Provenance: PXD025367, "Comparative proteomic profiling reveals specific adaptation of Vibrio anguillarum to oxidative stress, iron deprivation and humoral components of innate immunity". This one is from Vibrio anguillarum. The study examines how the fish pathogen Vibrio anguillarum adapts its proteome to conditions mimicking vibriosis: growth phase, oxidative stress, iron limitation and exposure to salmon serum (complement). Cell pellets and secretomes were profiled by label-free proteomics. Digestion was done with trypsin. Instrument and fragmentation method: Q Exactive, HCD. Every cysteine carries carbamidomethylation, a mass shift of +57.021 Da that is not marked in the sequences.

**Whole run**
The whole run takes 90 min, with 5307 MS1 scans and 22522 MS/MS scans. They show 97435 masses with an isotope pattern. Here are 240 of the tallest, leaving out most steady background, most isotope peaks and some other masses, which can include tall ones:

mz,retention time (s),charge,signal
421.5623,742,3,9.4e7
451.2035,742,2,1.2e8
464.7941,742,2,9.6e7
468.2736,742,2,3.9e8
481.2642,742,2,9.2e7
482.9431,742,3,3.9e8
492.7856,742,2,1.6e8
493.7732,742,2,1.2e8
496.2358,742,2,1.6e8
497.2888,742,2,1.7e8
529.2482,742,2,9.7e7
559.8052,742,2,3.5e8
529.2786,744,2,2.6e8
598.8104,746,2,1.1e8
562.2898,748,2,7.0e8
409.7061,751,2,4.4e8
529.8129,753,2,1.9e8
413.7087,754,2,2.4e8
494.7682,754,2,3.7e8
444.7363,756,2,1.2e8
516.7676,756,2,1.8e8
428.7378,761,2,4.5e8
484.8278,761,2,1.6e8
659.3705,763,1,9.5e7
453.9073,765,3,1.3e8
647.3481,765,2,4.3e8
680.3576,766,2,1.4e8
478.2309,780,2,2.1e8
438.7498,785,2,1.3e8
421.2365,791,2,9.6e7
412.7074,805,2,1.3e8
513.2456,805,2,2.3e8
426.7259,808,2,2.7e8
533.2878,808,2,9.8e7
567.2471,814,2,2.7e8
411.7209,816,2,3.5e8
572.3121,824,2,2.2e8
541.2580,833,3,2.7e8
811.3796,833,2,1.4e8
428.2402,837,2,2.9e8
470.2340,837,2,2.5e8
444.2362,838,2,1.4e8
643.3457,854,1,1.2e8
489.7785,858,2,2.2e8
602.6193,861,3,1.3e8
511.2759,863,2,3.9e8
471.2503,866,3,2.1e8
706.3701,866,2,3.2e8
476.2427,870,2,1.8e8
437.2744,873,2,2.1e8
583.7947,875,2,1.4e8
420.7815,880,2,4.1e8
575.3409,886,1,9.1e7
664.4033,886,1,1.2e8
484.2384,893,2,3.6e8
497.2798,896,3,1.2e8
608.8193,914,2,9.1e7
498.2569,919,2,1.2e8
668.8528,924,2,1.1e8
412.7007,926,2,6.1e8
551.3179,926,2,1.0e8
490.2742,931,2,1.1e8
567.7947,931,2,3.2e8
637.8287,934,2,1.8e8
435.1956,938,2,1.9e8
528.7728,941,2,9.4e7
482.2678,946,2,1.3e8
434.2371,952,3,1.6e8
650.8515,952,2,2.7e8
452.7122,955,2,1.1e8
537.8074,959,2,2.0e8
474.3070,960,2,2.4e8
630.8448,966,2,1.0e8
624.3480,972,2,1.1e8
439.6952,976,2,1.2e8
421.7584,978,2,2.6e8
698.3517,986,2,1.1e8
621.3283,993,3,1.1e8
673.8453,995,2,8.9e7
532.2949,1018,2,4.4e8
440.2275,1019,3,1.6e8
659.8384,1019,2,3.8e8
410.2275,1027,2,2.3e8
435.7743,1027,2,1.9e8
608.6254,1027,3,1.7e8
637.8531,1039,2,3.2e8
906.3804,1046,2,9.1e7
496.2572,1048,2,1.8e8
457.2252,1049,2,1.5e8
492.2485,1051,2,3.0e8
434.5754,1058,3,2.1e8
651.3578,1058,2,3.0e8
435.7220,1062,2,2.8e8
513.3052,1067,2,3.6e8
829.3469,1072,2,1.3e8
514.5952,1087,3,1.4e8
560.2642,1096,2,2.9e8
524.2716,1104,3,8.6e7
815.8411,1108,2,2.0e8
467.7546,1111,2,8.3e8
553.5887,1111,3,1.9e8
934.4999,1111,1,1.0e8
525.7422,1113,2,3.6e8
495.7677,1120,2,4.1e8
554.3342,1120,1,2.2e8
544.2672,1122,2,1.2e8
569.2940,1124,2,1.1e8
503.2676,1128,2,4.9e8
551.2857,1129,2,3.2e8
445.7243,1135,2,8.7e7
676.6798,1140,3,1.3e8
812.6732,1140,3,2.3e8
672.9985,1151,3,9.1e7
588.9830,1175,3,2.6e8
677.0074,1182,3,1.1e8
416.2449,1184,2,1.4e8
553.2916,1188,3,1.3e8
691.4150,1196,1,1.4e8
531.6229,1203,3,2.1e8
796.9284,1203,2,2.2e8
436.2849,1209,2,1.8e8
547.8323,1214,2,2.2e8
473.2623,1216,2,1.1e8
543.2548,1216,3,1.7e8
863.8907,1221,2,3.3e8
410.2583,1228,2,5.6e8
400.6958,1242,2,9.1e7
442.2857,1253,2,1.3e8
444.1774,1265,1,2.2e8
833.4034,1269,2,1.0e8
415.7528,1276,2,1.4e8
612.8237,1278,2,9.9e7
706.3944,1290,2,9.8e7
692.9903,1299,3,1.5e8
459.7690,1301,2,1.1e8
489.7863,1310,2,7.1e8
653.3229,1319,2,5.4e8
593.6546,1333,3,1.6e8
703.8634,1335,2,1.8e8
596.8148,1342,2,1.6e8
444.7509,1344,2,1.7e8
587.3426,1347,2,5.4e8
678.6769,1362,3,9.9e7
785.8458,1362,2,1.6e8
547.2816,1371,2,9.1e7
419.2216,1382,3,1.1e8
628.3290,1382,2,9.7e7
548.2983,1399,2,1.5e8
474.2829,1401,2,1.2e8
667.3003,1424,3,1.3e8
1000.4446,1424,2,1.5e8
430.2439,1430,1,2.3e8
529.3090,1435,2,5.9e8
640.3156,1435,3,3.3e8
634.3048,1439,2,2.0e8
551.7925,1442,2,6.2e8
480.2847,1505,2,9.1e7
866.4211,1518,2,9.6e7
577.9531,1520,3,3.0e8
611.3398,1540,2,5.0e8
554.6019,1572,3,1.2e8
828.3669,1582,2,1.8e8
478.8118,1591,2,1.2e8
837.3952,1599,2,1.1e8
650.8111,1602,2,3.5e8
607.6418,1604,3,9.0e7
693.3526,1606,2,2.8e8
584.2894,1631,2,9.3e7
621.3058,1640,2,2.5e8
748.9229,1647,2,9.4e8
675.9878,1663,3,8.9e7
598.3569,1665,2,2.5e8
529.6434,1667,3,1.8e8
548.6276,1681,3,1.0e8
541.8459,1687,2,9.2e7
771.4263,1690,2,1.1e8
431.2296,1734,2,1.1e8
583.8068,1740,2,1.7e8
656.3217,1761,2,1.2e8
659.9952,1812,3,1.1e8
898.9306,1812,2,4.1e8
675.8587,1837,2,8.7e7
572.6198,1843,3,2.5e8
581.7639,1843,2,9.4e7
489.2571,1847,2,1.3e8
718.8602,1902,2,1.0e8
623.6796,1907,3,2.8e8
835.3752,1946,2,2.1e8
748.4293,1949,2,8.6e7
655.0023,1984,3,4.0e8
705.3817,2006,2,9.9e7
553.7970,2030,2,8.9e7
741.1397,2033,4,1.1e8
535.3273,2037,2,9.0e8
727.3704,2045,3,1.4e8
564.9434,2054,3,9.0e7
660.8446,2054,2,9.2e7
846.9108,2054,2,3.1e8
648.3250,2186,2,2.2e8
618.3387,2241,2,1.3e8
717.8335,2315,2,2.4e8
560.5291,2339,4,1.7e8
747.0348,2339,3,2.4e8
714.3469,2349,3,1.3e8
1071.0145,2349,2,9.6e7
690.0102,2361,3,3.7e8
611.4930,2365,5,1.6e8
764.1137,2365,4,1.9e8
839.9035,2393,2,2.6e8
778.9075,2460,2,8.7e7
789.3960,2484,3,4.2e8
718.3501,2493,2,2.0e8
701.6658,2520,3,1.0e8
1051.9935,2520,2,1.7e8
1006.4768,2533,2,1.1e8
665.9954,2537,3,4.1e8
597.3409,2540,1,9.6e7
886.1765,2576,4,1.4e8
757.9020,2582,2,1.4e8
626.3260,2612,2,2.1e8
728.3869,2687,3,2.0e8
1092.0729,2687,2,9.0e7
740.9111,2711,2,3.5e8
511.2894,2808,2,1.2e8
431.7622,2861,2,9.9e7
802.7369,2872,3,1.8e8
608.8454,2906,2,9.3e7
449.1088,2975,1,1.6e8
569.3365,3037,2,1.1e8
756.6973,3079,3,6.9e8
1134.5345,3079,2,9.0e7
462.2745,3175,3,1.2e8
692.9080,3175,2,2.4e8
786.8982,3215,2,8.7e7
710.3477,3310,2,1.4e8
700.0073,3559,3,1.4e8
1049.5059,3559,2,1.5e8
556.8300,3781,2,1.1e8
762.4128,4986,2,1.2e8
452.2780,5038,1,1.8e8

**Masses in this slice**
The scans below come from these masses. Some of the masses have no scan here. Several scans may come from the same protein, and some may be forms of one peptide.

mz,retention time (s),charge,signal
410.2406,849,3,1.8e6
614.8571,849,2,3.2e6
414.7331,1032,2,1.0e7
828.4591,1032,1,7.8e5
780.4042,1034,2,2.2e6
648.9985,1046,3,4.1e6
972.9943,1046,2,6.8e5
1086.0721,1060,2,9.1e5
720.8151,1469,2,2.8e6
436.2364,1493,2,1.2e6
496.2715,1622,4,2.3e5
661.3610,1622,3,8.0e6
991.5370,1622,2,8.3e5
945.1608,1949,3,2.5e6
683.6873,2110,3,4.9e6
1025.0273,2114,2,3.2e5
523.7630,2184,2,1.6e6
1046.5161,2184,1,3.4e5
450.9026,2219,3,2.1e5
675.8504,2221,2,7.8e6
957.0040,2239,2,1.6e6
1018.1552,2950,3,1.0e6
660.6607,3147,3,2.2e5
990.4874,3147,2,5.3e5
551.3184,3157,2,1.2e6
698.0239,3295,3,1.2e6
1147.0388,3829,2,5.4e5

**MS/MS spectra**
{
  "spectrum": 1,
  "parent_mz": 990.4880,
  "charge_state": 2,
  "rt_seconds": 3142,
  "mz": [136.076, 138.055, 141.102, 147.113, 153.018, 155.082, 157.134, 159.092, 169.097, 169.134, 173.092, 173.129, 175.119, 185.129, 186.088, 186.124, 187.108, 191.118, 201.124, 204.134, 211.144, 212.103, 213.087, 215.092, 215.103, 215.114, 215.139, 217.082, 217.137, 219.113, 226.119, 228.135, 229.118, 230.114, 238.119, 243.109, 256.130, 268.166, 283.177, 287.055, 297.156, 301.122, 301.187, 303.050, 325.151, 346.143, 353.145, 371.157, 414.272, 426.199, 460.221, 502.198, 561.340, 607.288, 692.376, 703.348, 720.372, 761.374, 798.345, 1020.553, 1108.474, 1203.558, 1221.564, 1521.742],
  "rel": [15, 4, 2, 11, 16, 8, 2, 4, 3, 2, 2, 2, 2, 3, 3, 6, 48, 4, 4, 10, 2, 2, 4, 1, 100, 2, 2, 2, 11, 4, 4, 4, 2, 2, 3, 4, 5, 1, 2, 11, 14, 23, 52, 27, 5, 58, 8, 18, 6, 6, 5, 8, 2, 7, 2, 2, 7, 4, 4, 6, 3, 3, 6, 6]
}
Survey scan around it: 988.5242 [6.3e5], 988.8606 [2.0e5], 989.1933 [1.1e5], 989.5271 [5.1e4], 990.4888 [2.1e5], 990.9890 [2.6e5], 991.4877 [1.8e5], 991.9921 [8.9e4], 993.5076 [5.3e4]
Call: DVMIPGTDMPAQYFLPGK
Confidence in the match: 0.99
From: DNA-directed RNA polymerase subunit beta' (rpoC, A0A191W0Z3)
Assignments:
m/z 136.076: imm(Y)
m/z 141.102: internal-PA-CO
m/z 147.113: y1
m/z 155.082: internal-PG
m/z 169.097: internal-PA
m/z 186.124: y2-H2O
m/z 187.108: a2
m/z 204.134: y2
m/z 211.144: internal-IP
m/z 215.103: b2
m/z 217.082: internal-TD
m/z 238.119: internal-PGT-H2O
m/z 256.130: internal-PGT
m/z 268.166: internal-IPG
m/z 283.177: y3-H2O
m/z 297.156: internal-PAQ
m/z 301.187: y3
m/z 346.143: b3
m/z 371.157: internal-PGTD
m/z 414.272: y4
m/z 460.221: internal-PAQY
m/z 502.198: internal-PGTDM
m/z 561.340: y5
m/z 607.288: internal-PAQYF
m/z 720.372: internal-PAQYFL
m/z 761.374: y14++
m/z 1020.553: y9
m/z 1521.742: y14

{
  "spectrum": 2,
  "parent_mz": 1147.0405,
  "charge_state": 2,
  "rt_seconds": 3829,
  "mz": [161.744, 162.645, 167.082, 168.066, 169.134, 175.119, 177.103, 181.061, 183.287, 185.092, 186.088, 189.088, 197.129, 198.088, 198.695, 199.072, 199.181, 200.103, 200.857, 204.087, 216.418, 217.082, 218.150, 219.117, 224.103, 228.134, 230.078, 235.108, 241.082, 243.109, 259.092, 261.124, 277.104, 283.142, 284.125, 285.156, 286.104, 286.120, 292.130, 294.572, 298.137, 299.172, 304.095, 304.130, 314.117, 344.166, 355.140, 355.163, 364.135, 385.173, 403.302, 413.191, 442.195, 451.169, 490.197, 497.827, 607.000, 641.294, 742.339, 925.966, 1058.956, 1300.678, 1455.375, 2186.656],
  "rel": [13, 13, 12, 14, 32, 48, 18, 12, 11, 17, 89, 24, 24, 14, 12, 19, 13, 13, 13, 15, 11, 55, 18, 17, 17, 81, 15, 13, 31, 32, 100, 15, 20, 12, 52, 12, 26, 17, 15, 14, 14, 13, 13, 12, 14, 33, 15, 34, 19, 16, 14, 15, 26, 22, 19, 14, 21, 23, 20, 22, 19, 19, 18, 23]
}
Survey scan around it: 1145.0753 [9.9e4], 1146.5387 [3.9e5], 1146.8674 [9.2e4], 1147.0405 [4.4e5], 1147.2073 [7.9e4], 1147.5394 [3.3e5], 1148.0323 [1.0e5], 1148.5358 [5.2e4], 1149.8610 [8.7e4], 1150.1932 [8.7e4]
Call: GPSAEQATDNLAALLNAGFSSEE picked at isotope +1
Confidence in the match: 0.90
From: DNA-directed RNA polymerase subunit beta' (rpoC, A0A191W0Z3)
Assignments:
m/z 224.103: b3-H2O
m/z 259.092: y2-H2O
m/z 277.104: y2
m/z 364.135: y3
m/z 442.195: b5
m/z 451.169: y4
m/z 641.294: b7
m/z 742.339: b8

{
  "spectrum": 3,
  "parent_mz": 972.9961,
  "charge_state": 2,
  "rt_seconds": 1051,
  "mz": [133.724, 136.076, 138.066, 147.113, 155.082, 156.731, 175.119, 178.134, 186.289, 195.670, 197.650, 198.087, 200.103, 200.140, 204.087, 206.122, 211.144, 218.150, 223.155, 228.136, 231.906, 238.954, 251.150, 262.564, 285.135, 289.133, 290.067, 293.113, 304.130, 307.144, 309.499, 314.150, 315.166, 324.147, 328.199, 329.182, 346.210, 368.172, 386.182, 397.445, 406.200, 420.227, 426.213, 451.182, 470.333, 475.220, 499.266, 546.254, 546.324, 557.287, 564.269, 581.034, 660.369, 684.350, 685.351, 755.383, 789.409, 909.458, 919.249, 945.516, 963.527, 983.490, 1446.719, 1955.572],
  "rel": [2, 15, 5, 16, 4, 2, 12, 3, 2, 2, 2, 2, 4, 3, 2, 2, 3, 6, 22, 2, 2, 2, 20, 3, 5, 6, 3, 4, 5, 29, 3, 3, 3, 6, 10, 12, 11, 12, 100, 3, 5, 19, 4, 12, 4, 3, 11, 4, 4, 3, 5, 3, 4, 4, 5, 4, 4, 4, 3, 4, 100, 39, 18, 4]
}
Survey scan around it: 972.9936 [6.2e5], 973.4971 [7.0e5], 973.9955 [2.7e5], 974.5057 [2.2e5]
Call: TFHIGGAASTAAAENSIQAK
Confidence in the match: 0.99
From: DNA-directed RNA polymerase subunit beta' (rpoC, A0A191W0Z3)
Assignments:
m/z 147.113: y1
m/z 200.103: internal-GAA
m/z 200.140: y2-H2O
m/z 218.150: y2
m/z 228.136: internal-IGG
m/z 315.166: internal-NSI
m/z 328.199: y3-H2O
m/z 329.182: y3-NH3
m/z 346.210: y3
m/z 368.172: b3-H2O
m/z 386.182: b3
m/z 499.266: b4
m/z 546.324: y5
m/z 660.369: y6
m/z 684.350: b7
m/z 755.383: b8
m/z 789.409: y7
m/z 1446.719: y16

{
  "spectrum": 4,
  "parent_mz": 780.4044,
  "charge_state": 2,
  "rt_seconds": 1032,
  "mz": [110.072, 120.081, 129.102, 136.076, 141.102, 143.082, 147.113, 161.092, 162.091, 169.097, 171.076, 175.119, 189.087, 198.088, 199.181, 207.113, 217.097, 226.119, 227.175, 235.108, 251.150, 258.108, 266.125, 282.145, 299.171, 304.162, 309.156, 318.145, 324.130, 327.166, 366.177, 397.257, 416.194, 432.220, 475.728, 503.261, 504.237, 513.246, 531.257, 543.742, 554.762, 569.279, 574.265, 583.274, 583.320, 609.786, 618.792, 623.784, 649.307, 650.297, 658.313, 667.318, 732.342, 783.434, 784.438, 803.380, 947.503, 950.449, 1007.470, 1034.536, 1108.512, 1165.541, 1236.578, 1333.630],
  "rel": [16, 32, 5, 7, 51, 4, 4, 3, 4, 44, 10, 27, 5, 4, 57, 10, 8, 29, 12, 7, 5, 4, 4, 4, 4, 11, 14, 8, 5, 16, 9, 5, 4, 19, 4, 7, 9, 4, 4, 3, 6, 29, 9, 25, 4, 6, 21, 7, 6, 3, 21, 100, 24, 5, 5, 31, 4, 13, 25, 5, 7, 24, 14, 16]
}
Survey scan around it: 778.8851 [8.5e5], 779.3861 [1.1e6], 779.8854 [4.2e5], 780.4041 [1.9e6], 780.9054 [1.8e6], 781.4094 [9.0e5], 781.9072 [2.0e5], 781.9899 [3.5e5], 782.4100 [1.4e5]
Call: LIPAGTGFAYHQER
Confidence in the match: 0.99
From: DNA-directed RNA polymerase subunit beta' (rpoC, A0A191W0Z3)
Assignments:
m/z 110.072: imm(H)
m/z 120.081: imm(F)
m/z 136.076: imm(Y)
m/z 141.102: internal-PA-CO
m/z 169.097: internal-PA
m/z 175.119: y1
m/z 199.181: a2
m/z 207.113: internal-AY-CO
m/z 226.119: internal-PAG
m/z 227.175: b2
m/z 235.108: internal-AY
m/z 258.108: internal-QE
m/z 266.125: internal-HQ
m/z 304.162: y2
m/z 327.166: internal-PAGT
m/z 432.220: y3
m/z 475.728: y7++
m/z 504.237: y8++
m/z 531.257: internal-PAGTGF
m/z 554.762: y9++
m/z 569.279: y4
m/z 574.265: y10-H2O++
m/z 583.274: y10++
m/z 609.786: y11-H2O++
m/z 618.792: y11++
m/z 658.313: y12-H2O++
m/z 667.318: y12++
m/z 732.342: y5
m/z 803.380: y6
m/z 950.449: y7
m/z 1007.470: y8
m/z 1108.512: y9
m/z 1165.541: y10
m/z 1236.578: y11
m/z 1333.630: y12

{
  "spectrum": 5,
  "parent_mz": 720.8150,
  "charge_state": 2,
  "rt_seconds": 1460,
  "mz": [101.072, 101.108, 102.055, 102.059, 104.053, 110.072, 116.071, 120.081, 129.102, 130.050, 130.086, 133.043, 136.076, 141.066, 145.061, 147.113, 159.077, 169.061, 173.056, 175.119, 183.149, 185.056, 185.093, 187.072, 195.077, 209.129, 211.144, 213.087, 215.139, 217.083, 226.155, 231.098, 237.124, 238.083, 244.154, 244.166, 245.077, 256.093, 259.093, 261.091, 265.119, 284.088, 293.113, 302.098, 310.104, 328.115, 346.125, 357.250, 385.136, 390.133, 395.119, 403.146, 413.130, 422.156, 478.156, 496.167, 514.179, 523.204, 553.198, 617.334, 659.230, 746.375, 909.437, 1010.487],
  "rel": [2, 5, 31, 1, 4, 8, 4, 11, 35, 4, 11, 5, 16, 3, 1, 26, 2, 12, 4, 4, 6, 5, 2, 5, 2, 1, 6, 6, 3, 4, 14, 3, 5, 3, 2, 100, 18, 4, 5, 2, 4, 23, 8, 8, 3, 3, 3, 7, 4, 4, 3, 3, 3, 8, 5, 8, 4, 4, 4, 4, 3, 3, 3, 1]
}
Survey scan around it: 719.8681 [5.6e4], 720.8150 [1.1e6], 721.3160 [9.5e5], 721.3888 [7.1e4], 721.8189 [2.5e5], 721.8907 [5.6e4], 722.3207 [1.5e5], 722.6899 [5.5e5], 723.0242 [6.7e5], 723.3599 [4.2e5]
Call: EGDETYEEMIPK
Confidence in the match: 0.99
From: DNA-directed RNA polymerase subunit beta' (rpoC, A0A191W0Z3)
Assignments:
m/z 101.108: imm(K)
m/z 102.055: a1
m/z 104.053: imm(M)
m/z 129.102: y1-H2O
m/z 130.086: y1-NH3
m/z 136.076: imm(Y)
m/z 145.061: internal-GD-CO
m/z 147.113: y1
m/z 159.077: a2
m/z 169.061: b2-H2O
m/z 173.056: internal-GD
m/z 183.149: internal-IP-CO
m/z 187.072: b2
m/z 211.144: internal-IP
m/z 213.087: internal-ET-H2O
m/z 217.083: internal-DE-CO
m/z 226.155: y2-H2O
m/z 231.098: internal-ET
m/z 237.124: internal-TY-CO
m/z 244.166: y2
m/z 245.077: internal-DE
m/z 259.093: internal-EE
m/z 261.091: internal-EM
m/z 265.119: internal-TY
m/z 284.088: b3-H2O
m/z 293.113: internal-YE
m/z 302.098: b3
m/z 328.115: internal-DET-H2O
m/z 346.125: internal-DET
m/z 357.250: y3
m/z 390.133: internal-EEM
m/z 403.146: internal-GDET
m/z 413.130: b4-H2O
m/z 422.156: internal-YEE
m/z 514.179: b5-H2O
m/z 523.204: internal-ETYE
m/z 553.198: internal-YEEM
m/z 617.334: y5
m/z 746.375: y6
m/z 909.437: y7
m/z 1010.487: y8

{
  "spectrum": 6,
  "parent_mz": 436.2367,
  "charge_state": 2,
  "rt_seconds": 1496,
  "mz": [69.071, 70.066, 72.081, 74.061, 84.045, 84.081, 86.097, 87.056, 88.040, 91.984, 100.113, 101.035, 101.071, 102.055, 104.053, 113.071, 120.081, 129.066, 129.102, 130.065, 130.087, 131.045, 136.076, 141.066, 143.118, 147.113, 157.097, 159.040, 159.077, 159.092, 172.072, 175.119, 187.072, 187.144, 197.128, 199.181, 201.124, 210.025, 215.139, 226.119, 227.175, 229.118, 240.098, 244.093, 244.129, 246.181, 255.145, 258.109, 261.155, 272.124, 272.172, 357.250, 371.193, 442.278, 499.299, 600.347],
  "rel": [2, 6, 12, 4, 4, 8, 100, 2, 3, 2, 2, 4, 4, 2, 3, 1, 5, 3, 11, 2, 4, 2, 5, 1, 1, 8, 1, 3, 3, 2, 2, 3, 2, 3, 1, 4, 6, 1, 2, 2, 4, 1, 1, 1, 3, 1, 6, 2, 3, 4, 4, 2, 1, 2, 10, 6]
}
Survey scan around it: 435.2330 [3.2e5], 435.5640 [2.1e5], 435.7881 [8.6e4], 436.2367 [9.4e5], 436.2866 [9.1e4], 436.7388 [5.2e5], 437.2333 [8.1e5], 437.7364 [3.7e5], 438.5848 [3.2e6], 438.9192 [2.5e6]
Call: [Carbamyl]-DITGGLPR
Confidence in the match: 0.85
From: DNA-directed RNA polymerase subunit beta' (rpoC, A0A191W0Z3)
Assignments:
m/z 70.066: imm(P)
m/z 74.061: imm(T)
m/z 86.097: imm(L/I)
m/z 88.040: imm(D)
m/z 131.045: a1
m/z 141.066: internal-TG-H2O
m/z 159.040: b1
m/z 159.077: internal-TG
m/z 175.119: y1
m/z 187.144: internal-IT-CO
m/z 197.128: internal-IT-H2O
m/z 215.139: internal-IT
m/z 244.129: a2
m/z 255.145: y2-NH3
m/z 272.124: b2
m/z 272.172: y2
m/z 442.278: y4
m/z 499.299: y5
m/z 600.347: y6

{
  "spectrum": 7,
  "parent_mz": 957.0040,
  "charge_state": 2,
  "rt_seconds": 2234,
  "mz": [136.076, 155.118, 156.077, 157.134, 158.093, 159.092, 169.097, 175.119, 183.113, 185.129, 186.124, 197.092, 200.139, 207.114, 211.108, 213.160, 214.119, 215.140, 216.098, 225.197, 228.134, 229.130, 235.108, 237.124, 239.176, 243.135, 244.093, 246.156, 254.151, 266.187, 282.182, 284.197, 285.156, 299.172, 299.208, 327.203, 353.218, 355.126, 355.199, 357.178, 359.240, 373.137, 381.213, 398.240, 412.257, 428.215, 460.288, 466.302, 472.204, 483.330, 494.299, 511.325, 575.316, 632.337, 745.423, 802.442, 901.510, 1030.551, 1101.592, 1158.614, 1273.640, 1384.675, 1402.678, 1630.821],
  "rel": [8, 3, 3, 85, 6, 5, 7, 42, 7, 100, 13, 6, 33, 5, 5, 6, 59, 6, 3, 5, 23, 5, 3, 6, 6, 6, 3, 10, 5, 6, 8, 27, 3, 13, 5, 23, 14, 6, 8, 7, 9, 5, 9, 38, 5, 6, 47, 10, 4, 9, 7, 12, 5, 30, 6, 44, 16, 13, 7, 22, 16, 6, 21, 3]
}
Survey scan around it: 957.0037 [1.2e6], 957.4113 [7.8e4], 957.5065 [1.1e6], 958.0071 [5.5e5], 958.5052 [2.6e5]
Call: AIVNIEDGAEVGIGDTLAR
Confidence in the match: 0.99
From: DNA-directed RNA polymerase subunit beta' (rpoC, A0A191W0Z3)
Assignments:
m/z 157.134: a2
m/z 158.093: y1-NH3
m/z 175.119: y1
m/z 185.129: b2
m/z 186.124: internal-VN-CO
m/z 200.139: internal-NI-CO
m/z 213.160: internal-IV
m/z 214.119: internal-VN
m/z 215.140: internal-TL
m/z 228.134: internal-NI
m/z 229.130: y2-NH3
m/z 243.135: internal-IE
m/z 244.093: internal-DGA
m/z 246.156: y2
m/z 266.187: b3-H2O
m/z 284.197: b3
m/z 327.203: internal-IVN
m/z 357.178: internal-NIE
m/z 359.240: y3
m/z 373.137: internal-EDGA
m/z 381.213: b4-NH3
m/z 398.240: b4
m/z 460.288: y4
m/z 472.204: internal-NIED
m/z 483.330: a5
m/z 494.299: b5-NH3
m/z 511.325: b5
m/z 575.316: y5
m/z 632.337: y6
m/z 745.423: y7
m/z 802.442: y8
m/z 901.510: y9
m/z 1030.551: y10
m/z 1101.592: y11
m/z 1158.614: y12
m/z 1273.640: y13
m/z 1384.675: y14-H2O
m/z 1402.678: y14

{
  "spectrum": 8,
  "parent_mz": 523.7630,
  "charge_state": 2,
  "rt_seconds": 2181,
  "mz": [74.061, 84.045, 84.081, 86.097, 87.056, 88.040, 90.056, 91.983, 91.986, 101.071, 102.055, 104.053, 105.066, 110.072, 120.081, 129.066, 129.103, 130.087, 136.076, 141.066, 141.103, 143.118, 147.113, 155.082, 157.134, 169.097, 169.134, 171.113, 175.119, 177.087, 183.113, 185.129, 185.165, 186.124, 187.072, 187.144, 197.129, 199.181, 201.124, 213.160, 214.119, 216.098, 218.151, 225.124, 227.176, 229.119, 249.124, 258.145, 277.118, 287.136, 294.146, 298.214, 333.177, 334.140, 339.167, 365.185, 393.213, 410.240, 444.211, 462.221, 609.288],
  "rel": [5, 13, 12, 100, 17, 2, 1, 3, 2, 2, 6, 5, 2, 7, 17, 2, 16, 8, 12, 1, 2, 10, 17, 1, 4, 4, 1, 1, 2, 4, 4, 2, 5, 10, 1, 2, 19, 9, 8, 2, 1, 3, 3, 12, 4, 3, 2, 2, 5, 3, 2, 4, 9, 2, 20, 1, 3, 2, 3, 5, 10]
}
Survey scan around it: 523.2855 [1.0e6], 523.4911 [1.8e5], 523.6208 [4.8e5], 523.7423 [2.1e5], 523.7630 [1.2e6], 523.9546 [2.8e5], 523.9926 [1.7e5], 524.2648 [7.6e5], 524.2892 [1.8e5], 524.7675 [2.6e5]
Call: [Gln->pyro-Glu]-QLNVFEGEK
Confidence in the match: 0.99
From: DNA-directed RNA polymerase subunit beta' (rpoC, A0A191W0Z3)
Assignments:
m/z 84.045: a1
m/z 84.081: imm(K-NH3)
m/z 86.097: imm(L/I)
m/z 87.056: imm(N)
m/z 101.071: imm(Q)
m/z 102.055: imm(E)
m/z 120.081: imm(F)
m/z 129.103: y1-H2O
m/z 130.087: y1-NH3
m/z 147.113: y1
m/z 186.124: internal-NV-CO
m/z 187.072: internal-EG
m/z 197.129: a2
m/z 214.119: internal-NV
m/z 225.124: b2
m/z 249.124: internal-FE-CO
m/z 258.145: y2-H2O
m/z 277.118: internal-FE
m/z 333.177: y3
m/z 334.140: internal-FEG
m/z 339.167: b3
m/z 444.211: y4-H2O
m/z 462.221: y4
m/z 609.288: y5

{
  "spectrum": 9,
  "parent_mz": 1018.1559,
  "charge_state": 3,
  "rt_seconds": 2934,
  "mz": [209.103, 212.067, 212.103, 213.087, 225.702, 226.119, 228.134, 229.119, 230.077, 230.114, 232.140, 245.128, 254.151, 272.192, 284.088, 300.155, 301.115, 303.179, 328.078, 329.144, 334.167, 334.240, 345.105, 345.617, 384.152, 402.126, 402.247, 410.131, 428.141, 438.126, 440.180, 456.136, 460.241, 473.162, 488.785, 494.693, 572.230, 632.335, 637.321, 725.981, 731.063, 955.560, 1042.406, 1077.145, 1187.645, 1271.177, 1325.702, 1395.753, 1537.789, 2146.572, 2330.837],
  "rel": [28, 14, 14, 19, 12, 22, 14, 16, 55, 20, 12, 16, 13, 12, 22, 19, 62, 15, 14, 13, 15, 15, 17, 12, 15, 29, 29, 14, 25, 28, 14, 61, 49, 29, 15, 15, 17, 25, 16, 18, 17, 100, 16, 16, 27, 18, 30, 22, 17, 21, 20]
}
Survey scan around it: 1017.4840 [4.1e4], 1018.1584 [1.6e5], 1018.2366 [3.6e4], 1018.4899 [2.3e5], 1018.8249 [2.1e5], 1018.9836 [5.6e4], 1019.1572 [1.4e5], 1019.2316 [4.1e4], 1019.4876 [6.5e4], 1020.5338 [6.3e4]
Call: GDNDAVEAGQTVANWEAHTMPIITEVAGR
Confidence in the match: 0.90
From: DNA-directed RNA polymerase subunit beta' (rpoC, A0A191W0Z3)
Assignments:
m/z 228.134: internal-VAG
m/z 232.140: y2
m/z 300.155: internal-AVE
m/z 301.115: internal-NDA
m/z 303.179: y3
m/z 345.105: internal-DND
m/z 402.126: b4
m/z 402.247: y4
m/z 456.136: b5-NH3
m/z 473.162: b5
m/z 572.230: b6
m/z 632.335: y6
m/z 955.560: y9
m/z 1187.645: y11
m/z 1395.753: y13

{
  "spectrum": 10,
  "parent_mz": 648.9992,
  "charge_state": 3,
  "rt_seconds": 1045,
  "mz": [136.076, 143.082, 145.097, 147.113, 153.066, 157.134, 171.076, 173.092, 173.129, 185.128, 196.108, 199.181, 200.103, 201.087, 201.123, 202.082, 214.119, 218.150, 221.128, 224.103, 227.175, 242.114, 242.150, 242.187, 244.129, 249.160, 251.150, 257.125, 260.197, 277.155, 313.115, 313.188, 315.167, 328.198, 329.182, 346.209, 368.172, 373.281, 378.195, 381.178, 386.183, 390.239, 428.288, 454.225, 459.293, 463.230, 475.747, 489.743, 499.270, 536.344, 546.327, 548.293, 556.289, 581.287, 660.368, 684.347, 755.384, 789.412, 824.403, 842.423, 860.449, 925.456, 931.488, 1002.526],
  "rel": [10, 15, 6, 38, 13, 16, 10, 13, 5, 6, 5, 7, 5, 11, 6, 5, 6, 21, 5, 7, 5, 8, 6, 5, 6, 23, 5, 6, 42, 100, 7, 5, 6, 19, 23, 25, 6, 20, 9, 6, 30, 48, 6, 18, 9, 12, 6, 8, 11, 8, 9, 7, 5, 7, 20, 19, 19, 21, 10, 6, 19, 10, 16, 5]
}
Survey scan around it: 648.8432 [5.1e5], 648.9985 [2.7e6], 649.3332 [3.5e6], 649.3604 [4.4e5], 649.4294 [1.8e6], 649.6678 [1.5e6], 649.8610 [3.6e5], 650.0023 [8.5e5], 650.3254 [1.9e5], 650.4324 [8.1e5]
The same neutral mass as scan 3, in a different charge state and at about the same time. Shared peaks include that scan's b7, b8, y1, y2, y3, y5, y6 and y7.
Call: TFHIGGAASTAAAENSIQAK
Confidence in the match: 0.99
From: DNA-directed RNA polymerase subunit beta' (rpoC, A0A191W0Z3)
Assignments:
m/z 143.082: internal-AA
m/z 145.097: internal-TA-CO
m/z 147.113: y1
m/z 173.092: internal-TA
m/z 200.103: internal-QA
m/z 201.087: internal-AE
m/z 201.123: y2-NH3
m/z 202.082: internal-NS
m/z 214.119: internal-AAA
m/z 218.150: y2
m/z 221.128: a2
m/z 242.150: internal-IQ
m/z 244.129: internal-TAA
m/z 251.150: internal-HI
m/z 257.125: internal-GGAA
m/z 313.188: internal-IQA
m/z 315.167: internal-NSI
m/z 328.198: y3-H2O
m/z 329.182: y3-NH3
m/z 346.209: y3
m/z 368.172: b3-H2O
m/z 378.195: b8++
m/z 386.183: b3
m/z 459.293: y4
m/z 463.230: b10-H2O++
m/z 499.270: b4
m/z 546.327: y5
m/z 556.289: b5
m/z 660.368: y6
m/z 684.347: b7
m/z 755.384: b8
m/z 789.412: y7
m/z 824.403: b9-H2O
m/z 842.423: b9
m/z 860.449: y8
m/z 925.456: b10-H2O
m/z 931.488: y9
m/z 1002.526: y10

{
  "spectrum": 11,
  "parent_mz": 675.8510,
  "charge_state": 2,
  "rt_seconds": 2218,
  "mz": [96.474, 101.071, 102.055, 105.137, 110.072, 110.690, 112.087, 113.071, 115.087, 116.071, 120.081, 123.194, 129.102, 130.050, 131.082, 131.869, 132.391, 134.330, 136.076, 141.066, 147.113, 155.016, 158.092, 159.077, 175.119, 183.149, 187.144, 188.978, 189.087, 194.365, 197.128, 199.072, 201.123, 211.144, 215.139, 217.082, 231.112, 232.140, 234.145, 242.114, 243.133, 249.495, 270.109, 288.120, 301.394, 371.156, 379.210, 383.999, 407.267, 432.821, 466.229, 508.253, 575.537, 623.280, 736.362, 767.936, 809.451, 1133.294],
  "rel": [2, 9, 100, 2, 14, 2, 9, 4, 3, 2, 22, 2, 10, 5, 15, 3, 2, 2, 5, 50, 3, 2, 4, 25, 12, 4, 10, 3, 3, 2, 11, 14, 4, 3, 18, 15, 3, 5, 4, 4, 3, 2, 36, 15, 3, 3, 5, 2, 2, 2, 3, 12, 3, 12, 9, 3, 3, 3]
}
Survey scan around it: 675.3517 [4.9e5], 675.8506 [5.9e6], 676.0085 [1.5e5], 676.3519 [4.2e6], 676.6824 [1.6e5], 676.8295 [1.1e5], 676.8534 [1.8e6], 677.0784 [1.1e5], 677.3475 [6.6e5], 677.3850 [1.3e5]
Call: ASELTIIDEFGR
Confidence in the match: 0.99
From: DNA-directed RNA polymerase subunit beta' (rpoC, A0A191W0Z3)
Assignments:
m/z 102.055: imm(E)
m/z 112.087: imm(R-NH3)
m/z 120.081: imm(F)
m/z 131.082: a2
m/z 141.066: b2-H2O
m/z 158.092: y1-NH3
m/z 159.077: b2
m/z 175.119: y1
m/z 187.144: internal-LT-CO
m/z 189.087: internal-SE-CO
m/z 197.128: internal-LT-H2O
m/z 199.072: internal-SE-H2O
m/z 215.139: internal-LT
m/z 217.082: internal-SE
m/z 232.140: y2
m/z 243.133: internal-EL
m/z 270.109: b3-H2O
m/z 288.120: b3
m/z 379.210: y3
m/z 508.253: y4
m/z 623.280: y5
m/z 736.362: y6

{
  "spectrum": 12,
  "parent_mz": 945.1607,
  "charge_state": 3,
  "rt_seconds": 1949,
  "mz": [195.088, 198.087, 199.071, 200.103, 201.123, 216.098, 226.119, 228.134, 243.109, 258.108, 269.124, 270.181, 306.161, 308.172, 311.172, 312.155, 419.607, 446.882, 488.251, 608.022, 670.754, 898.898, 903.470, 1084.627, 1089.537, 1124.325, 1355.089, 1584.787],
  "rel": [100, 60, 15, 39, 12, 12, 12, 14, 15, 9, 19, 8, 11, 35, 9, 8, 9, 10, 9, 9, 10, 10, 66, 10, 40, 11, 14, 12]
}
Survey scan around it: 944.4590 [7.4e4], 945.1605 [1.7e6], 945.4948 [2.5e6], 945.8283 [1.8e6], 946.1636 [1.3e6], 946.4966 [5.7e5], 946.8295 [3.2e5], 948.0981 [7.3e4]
Call: GHLVNQGEAVGVIAAQSIGEPGTQLTMR
Confidence in the match: 0.60
From: DNA-directed RNA polymerase subunit beta' (rpoC, A0A191W0Z3), if the peptide is right
Assignments:
m/z 195.088: b2
m/z 198.087: internal-QS-H2O
m/z 200.103: internal-AQ
m/z 201.123: internal-SI
m/z 216.098: internal-QS
m/z 228.134: internal-AVG
m/z 243.109: internal-NQ
m/z 258.108: internal-GEA
m/z 270.181: internal-GVI
m/z 306.161: y2
m/z 308.172: b3
m/z 903.470: y8
m/z 1089.537: y10

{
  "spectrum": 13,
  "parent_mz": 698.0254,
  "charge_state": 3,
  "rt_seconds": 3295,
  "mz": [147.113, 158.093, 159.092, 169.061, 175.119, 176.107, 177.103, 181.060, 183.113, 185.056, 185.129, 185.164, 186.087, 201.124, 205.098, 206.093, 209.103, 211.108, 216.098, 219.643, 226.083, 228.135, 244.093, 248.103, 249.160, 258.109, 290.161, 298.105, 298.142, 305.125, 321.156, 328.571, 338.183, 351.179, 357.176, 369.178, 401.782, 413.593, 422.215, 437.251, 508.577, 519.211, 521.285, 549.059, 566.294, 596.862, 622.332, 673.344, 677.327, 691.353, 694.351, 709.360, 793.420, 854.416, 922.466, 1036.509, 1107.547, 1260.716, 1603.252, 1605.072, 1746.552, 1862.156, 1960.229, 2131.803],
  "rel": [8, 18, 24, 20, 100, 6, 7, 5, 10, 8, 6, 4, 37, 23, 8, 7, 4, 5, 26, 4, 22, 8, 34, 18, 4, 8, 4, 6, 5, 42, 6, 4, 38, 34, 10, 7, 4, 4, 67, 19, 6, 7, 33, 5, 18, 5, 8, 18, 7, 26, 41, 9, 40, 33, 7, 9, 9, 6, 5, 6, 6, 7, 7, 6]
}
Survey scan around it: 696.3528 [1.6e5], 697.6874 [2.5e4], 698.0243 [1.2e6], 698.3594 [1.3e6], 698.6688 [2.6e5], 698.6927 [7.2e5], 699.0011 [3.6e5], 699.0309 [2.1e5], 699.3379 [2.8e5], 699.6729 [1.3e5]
Call: [Carbamyl]-GIHAVTSYIANEVQEVYR
Confidence in the match: 0.90
From: DNA-directed RNA polymerase subunit beta' (rpoC, A0A191W0Z3)
Assignments:
m/z 158.093: y1-NH3
m/z 175.119: y1
m/z 183.113: internal-VT-H2O
m/z 185.129: internal-IA
m/z 186.087: internal-AN
m/z 201.124: internal-VT
m/z 209.103: internal-HA
m/z 216.098: internal-NE-CO
m/z 226.083: internal-NE-H2O
m/z 228.135: internal-VQ
m/z 244.093: internal-NE
m/z 258.109: internal-QE
m/z 321.156: y2-NH3
m/z 338.183: y2
m/z 351.179: b3
m/z 357.176: internal-EVQ
m/z 422.215: b4
m/z 437.251: y3
m/z 521.285: b5
m/z 566.294: y4
m/z 622.332: b6
m/z 677.327: y5-NH3
m/z 691.353: b7-H2O
m/z 694.351: y5
m/z 709.360: b7
m/z 793.420: y6
m/z 854.416: b8-H2O
m/z 922.466: y7
m/z 1036.509: y8
m/z 1107.547: y9

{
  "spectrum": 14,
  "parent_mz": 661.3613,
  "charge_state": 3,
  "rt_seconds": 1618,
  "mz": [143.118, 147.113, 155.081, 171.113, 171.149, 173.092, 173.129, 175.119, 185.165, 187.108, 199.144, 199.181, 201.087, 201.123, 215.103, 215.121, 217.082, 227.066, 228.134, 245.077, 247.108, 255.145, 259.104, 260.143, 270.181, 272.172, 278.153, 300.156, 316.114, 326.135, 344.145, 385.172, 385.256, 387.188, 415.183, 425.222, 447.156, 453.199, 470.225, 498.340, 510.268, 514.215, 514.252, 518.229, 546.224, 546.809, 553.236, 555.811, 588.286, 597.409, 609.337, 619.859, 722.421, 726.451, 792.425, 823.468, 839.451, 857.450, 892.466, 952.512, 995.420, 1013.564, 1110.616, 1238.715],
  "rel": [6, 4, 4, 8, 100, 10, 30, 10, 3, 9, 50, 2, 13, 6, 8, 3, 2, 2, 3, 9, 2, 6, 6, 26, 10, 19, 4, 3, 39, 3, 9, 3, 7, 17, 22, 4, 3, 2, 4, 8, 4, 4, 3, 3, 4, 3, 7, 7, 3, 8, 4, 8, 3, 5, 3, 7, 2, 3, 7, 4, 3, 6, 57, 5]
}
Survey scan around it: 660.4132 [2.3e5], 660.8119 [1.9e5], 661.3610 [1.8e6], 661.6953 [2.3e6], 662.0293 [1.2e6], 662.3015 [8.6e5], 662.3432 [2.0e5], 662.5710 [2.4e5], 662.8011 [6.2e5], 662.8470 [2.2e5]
Call: VVAEDVMKPGTEEVLIPR
Confidence in the match: 0.99
From: DNA-directed RNA polymerase subunit beta' (rpoC, A0A191W0Z3)
Assignments:
m/z 143.118: internal-VA-CO
m/z 155.081: internal-PG
m/z 171.113: internal-VA
m/z 171.149: a2
m/z 173.092: internal-AE-CO
m/z 175.119: y1
m/z 187.108: internal-DV-CO
m/z 199.144: b2
m/z 201.087: internal-AE
m/z 215.103: internal-DV
m/z 217.082: internal-ED-CO
m/z 227.066: internal-ED-H2O
m/z 245.077: internal-ED
m/z 255.145: y2-NH3
m/z 260.143: internal-MK
m/z 270.181: b3
m/z 272.172: y2
m/z 300.156: internal-VAE
m/z 316.114: internal-AED
m/z 326.135: internal-EDV-H2O
m/z 344.145: internal-EDV
m/z 385.172: internal-PGTE
m/z 385.256: y3
m/z 415.183: internal-VAED
m/z 498.340: y4
m/z 514.215: internal-PGTEE
m/z 514.252: b5
m/z 546.809: y10-H2O++
m/z 555.811: y10++
m/z 597.409: y5
m/z 619.859: y11++
m/z 726.451: y6
m/z 792.425: y14++
m/z 892.466: y16++
m/z 1013.564: y9
m/z 1110.616: y10
m/z 1238.715: y11

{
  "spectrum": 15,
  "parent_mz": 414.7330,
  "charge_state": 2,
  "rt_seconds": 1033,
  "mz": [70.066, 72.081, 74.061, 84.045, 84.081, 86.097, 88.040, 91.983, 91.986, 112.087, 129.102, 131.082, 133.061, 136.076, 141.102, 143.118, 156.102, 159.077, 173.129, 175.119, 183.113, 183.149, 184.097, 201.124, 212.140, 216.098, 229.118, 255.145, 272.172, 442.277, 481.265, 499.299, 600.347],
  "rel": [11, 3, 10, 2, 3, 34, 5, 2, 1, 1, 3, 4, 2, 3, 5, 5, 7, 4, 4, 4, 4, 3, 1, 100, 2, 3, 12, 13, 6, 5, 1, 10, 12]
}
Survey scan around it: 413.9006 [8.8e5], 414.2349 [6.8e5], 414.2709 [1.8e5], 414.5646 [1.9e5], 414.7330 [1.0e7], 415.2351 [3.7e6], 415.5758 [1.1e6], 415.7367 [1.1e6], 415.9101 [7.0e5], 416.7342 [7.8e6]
Relative to scan 6, the neutral mass is about 43.01 Da lighter. The peaks in common include that scan's y1, y2, y4, y5 and y6. Shifted by that mass: that scan's b2 to 229.118.
Call: DITGGLPR
Confidence in the match: 0.85
From: DNA-directed RNA polymerase subunit beta' (rpoC, A0A191W0Z3)
Assignments:
m/z 70.066: imm(P)
m/z 74.061: imm(T)
m/z 86.097: imm(L/I)
m/z 88.040: a1
m/z 112.087: imm(R-NH3)
m/z 131.082: internal-TG-CO
m/z 159.077: internal-TG
m/z 175.119: y1
m/z 201.124: a2
m/z 216.098: internal-TGG
m/z 229.118: b2
m/z 255.145: y2-NH3
m/z 272.172: y2
m/z 442.277: y4
m/z 499.299: y5
m/z 600.347: y6

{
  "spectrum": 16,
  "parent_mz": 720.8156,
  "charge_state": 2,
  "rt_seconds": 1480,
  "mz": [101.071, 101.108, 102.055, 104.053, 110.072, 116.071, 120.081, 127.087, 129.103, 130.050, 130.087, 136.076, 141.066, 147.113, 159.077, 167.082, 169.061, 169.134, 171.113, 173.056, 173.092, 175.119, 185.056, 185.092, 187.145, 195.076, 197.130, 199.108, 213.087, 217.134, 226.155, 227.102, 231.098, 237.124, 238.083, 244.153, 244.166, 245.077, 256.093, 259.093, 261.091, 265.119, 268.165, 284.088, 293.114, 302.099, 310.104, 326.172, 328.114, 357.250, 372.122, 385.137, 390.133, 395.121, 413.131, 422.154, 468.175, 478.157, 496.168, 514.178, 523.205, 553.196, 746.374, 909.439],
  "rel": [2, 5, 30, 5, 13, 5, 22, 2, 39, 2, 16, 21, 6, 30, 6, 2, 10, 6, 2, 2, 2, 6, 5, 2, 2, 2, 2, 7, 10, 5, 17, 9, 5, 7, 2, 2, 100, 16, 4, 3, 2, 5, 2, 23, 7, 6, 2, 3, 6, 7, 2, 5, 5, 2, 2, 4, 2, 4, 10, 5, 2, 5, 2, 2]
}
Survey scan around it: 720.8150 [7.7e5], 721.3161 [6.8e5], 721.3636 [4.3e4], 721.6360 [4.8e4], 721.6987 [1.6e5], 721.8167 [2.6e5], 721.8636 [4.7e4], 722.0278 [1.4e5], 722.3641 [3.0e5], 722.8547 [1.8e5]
The same precursor as scan 5 and at about the same time. Recurring here: scan 5's b3, y1, y2, y3, y6 and y7.
Call: EGDETYEEMIPK
Confidence in the match: 0.99
From: DNA-directed RNA polymerase subunit beta' (rpoC, A0A191W0Z3)
Assignments:
m/z 101.108: imm(K)
m/z 102.055: a1
m/z 104.053: imm(M)
m/z 129.103: y1-H2O
m/z 130.087: y1-NH3
m/z 136.076: imm(Y)
m/z 147.113: y1
m/z 159.077: a2
m/z 169.061: b2-H2O
m/z 173.056: internal-GD
m/z 213.087: internal-ET-H2O
m/z 226.155: y2-H2O
m/z 231.098: internal-ET
m/z 237.124: internal-TY-CO
m/z 244.166: y2
m/z 245.077: internal-DE
m/z 259.093: internal-EE
m/z 261.091: internal-EM
m/z 265.119: internal-TY
m/z 284.088: b3-H2O
m/z 293.114: internal-YE
m/z 302.099: b3
m/z 357.250: y3
m/z 372.122: internal-EEM-H2O
m/z 390.133: internal-EEM
m/z 413.131: b4-H2O
m/z 422.154: internal-YEE
m/z 514.178: b5-H2O
m/z 523.205: internal-ETYE
m/z 553.196: internal-YEEM
m/z 746.374: y6
m/z 909.439: y7

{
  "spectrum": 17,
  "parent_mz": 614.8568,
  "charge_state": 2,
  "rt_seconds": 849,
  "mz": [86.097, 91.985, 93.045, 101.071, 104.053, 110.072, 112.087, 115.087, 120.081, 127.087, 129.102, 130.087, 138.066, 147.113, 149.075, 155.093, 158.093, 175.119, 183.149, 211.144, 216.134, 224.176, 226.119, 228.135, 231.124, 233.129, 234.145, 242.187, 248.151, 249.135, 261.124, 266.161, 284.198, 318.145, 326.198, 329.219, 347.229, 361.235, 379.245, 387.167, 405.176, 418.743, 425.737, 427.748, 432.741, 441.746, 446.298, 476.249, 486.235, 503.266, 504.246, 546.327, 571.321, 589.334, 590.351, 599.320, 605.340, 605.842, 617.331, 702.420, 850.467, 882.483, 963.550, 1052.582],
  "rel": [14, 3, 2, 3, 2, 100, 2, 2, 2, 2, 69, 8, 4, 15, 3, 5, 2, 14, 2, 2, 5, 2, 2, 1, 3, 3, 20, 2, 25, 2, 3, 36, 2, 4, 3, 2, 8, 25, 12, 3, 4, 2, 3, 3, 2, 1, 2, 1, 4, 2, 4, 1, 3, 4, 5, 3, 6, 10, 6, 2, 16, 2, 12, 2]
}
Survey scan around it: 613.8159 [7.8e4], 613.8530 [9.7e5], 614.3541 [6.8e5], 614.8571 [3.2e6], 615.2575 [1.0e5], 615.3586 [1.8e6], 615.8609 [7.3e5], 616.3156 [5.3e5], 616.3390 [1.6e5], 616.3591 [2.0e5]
Call: HKLPYGSVLSK
Confidence in the match: 0.99
From: DNA-directed RNA polymerase subunit beta' (rpoC, A0A191W0Z3)
Assignments:
m/z 86.097: imm(L/I)
m/z 110.072: imm(H)
m/z 129.102: y1-H2O
m/z 130.087: y1-NH3
m/z 147.113: y1
m/z 183.149: internal-LP-CO
m/z 211.144: internal-LP
m/z 216.134: y2-H2O
m/z 233.129: internal-PY-CO
m/z 234.145: y2
m/z 242.187: internal-KL
m/z 248.151: b2-H2O
m/z 249.135: b2-NH3
m/z 261.124: internal-PY
m/z 266.161: b2
m/z 318.145: internal-PYG
m/z 329.219: y3-H2O
m/z 347.229: y3
m/z 361.235: b3-H2O
m/z 379.245: b3
m/z 405.176: internal-PYGS
m/z 425.737: y8++
m/z 432.741: b8-H2O++
m/z 441.746: b8++
m/z 446.298: y4
m/z 504.246: internal-PYGSV
m/z 546.327: y10++
m/z 590.351: y6
m/z 617.331: internal-PYGSVL
m/z 850.467: y8
m/z 882.483: b8
m/z 963.550: y9

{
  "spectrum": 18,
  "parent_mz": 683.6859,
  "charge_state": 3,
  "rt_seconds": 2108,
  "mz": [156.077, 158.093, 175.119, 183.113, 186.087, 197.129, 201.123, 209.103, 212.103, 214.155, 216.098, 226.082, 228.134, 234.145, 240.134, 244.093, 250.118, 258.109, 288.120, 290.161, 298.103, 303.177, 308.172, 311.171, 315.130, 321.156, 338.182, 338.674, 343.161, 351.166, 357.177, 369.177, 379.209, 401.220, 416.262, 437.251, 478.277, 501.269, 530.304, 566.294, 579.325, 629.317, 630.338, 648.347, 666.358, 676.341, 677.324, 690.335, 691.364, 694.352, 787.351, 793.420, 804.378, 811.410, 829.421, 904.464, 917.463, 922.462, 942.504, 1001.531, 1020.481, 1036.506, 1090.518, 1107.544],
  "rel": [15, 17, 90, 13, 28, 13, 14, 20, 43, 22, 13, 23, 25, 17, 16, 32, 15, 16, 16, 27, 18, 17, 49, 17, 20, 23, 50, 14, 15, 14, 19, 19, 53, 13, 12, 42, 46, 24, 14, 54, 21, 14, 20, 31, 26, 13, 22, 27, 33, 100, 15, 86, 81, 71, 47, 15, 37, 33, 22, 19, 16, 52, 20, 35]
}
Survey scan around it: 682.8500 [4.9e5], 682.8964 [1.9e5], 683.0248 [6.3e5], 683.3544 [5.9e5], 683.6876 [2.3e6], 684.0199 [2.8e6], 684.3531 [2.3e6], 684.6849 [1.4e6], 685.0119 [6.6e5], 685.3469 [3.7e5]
Against scan 13, this peptide measures about 43.02 Da lighter. The peaks in common include scan 13's y2, y3, y4, y5, y6, y7, y8 and y9. Shifted by that mass: scan 13's b5 to 478.277, b6 to 579.325, b7 to 666.358.
Call: GIHAVTSYIANEVQEVYR
Confidence in the match: 0.99
From: DNA-directed RNA polymerase subunit beta' (rpoC, A0A191W0Z3)
Assignments:
m/z 158.093: y1-NH3
m/z 175.119: y1
m/z 183.113: internal-VT-H2O
m/z 186.087: internal-AN
m/z 201.123: internal-VT
m/z 209.103: internal-HA
m/z 216.098: internal-NE-CO
m/z 226.082: internal-NE-H2O
m/z 228.134: internal-VQ
m/z 244.093: internal-NE
m/z 258.109: internal-QE
m/z 308.172: b3
m/z 315.130: internal-ANE
m/z 321.156: y2-NH3
m/z 338.182: y2
m/z 338.674: y5-H2O++
m/z 343.161: internal-NEV
m/z 357.177: internal-EVQ
m/z 379.209: b4
m/z 437.251: y3
m/z 478.277: b5
m/z 566.294: y4
m/z 579.325: b6
m/z 648.347: b7-H2O
m/z 666.358: b7
m/z 676.341: y5-H2O
m/z 677.324: y5-NH3
m/z 694.352: y5
m/z 793.420: y6
m/z 811.410: b8-H2O
m/z 829.421: b8
m/z 922.462: y7
m/z 942.504: b9
m/z 1036.506: y8
m/z 1090.518: y9-NH3
m/z 1107.544: y9

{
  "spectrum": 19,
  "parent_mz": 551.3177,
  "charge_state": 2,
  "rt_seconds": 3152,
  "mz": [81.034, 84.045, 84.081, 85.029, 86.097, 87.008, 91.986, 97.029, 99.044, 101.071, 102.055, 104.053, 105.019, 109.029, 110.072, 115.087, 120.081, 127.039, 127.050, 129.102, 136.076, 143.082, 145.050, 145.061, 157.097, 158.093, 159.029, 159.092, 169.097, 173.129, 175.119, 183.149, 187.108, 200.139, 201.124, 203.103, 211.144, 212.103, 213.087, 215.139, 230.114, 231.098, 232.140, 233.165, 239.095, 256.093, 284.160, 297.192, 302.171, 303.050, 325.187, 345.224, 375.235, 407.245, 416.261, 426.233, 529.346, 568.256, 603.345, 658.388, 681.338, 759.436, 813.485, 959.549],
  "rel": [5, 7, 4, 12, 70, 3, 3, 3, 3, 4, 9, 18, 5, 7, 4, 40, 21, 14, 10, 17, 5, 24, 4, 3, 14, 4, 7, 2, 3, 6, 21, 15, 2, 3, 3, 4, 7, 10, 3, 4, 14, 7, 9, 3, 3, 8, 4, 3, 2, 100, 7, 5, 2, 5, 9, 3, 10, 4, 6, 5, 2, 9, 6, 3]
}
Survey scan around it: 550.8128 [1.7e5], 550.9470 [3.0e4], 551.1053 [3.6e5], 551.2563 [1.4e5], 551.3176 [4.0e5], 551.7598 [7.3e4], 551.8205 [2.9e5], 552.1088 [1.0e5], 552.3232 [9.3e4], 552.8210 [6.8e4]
Call: [Carbamyl]-VSLTELALGR
Confidence in the match: 0.85
From: DNA-directed RNA polymerase subunit beta' (rpoC, A0A191W0Z3)
Assignments:
m/z 84.045: imm(E-H2O)
m/z 86.097: imm(L/I)
m/z 102.055: imm(E)
m/z 115.087: a1
m/z 143.082: b1
m/z 158.093: y1-NH3
m/z 175.119: y1
m/z 212.103: b2-H2O
m/z 230.114: b2
m/z 232.140: y2
m/z 284.160: internal-SLT-H2O
m/z 302.171: internal-SLT
m/z 325.187: b3-H2O
m/z 345.224: y3
m/z 416.261: y4
m/z 426.233: b4-H2O
m/z 529.346: y5
m/z 658.388: y6
m/z 759.436: y7
m/z 959.549: y9

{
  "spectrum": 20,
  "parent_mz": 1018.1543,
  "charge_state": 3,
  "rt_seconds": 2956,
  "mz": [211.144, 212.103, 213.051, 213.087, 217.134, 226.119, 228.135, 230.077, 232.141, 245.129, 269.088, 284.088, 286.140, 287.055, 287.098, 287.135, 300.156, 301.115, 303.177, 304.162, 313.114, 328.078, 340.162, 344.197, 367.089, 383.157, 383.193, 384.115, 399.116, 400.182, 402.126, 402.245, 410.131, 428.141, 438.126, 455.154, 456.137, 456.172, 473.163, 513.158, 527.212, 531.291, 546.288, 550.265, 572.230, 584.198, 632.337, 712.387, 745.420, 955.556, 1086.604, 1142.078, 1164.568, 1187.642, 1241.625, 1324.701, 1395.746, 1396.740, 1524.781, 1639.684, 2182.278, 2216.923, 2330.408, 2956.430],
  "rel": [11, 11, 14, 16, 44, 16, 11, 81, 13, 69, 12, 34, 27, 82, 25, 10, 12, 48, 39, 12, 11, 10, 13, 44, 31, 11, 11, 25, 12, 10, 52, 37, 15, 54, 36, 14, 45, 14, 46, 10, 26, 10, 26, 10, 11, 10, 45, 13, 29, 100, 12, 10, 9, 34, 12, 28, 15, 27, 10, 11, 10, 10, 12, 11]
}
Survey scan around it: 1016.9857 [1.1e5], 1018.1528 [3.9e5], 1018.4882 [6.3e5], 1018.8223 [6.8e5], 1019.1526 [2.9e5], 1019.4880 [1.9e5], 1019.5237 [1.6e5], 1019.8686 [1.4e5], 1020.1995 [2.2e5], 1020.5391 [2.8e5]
The same precursor as scan 9 and at about the same time. Shared peaks include that scan's b6, y2, y3, y4, y6, y9, y11 and y13.
Call: GDNDAVEAGQTVANWEAHTMPIITEVAGR
Confidence in the match: 0.99
From: DNA-directed RNA polymerase subunit beta' (rpoC, A0A191W0Z3)
Assignments:
m/z 228.135: internal-VAG
m/z 232.141: y2
m/z 269.088: b3-H2O
m/z 286.140: internal-DAV
m/z 287.098: b3
m/z 287.135: internal-GQT
m/z 300.156: internal-AVE
m/z 301.115: internal-NDA
m/z 303.177: y3
m/z 384.115: b4-H2O
m/z 400.182: internal-NDAV
m/z 402.126: b4
m/z 402.245: y4
m/z 455.154: b5-H2O
m/z 456.137: b5-NH3
m/z 473.163: b5
m/z 531.291: y5
m/z 572.230: b6
m/z 632.337: y6
m/z 745.420: y7
m/z 955.556: y9
m/z 1086.604: y10
m/z 1187.642: y11
m/z 1324.701: y12
m/z 1395.746: y13
m/z 1524.781: y14
m/z 1639.684: b16-H2O

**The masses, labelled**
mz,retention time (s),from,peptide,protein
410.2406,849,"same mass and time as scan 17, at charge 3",HKLPYGSVLSK,rpoC
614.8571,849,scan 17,HKLPYGSVLSK,rpoC
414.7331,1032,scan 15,DITGGLPR,rpoC
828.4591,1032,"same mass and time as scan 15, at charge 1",DITGGLPR,rpoC
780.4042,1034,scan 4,LIPAGTGFAYHQER,rpoC
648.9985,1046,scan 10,TFHIGGAASTAAAENSIQAK,rpoC
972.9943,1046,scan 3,TFHIGGAASTAAAENSIQAK,rpoC
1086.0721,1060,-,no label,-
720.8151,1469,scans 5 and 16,EGDETYEEMIPK,rpoC
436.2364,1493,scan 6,[Carbamyl]-DITGGLPR,rpoC
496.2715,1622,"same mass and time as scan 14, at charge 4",VVAEDVMKPGTEEVLIPR,rpoC
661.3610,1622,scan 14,VVAEDVMKPGTEEVLIPR,rpoC
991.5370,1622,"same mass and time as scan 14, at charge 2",VVAEDVMKPGTEEVLIPR,rpoC
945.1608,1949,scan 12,GHLVNQGEAVGVIAAQSIGEPGTQLTMR (uncertain),"rpoC, if the peptide is right"
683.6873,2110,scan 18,GIHAVTSYIANEVQEVYR,rpoC
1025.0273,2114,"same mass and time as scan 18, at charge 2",GIHAVTSYIANEVQEVYR,rpoC
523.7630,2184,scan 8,[Gln->pyro-Glu]-QLNVFEGEK,rpoC
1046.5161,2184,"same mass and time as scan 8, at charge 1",[Gln->pyro-Glu]-QLNVFEGEK,rpoC
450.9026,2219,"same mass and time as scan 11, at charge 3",ASELTIIDEFGR,rpoC
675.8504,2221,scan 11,ASELTIIDEFGR,rpoC
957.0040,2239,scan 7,AIVNIEDGAEVGIGDTLAR,rpoC
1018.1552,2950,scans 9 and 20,GDNDAVEAGQTVANWEAHTMPIITEVAGR,rpoC
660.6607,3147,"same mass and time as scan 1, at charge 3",DVMIPGTDMPAQYFLPGK,rpoC
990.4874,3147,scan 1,DVMIPGTDMPAQYFLPGK,rpoC
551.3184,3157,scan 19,[Carbamyl]-VSLTELALGR,rpoC
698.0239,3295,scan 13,[Carbamyl]-GIHAVTSYIANEVQEVYR,rpoC
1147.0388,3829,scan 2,GPSAEQATDNLAALLNAGFSSEE picked at isotope +1,rpoC

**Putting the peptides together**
- Scans 1, 2, 3, 4, 5, 6, 7, 8, 9, 10, 11, 13, 14, 15, 16, 17, 18, 19 and 20: 14 peptides of DNA-directed RNA polymerase subunit beta' (rpoC, A0A191W0Z3). These scans cover residues 833-860, 934-953, 979-990, 995-1034, 1087-1123, 1133-1140, 1180-1191, 1194-1202, 1224-1241, 1355-1368 and 1378-1400 of its 1400 residues. Scan 12 may belong here too.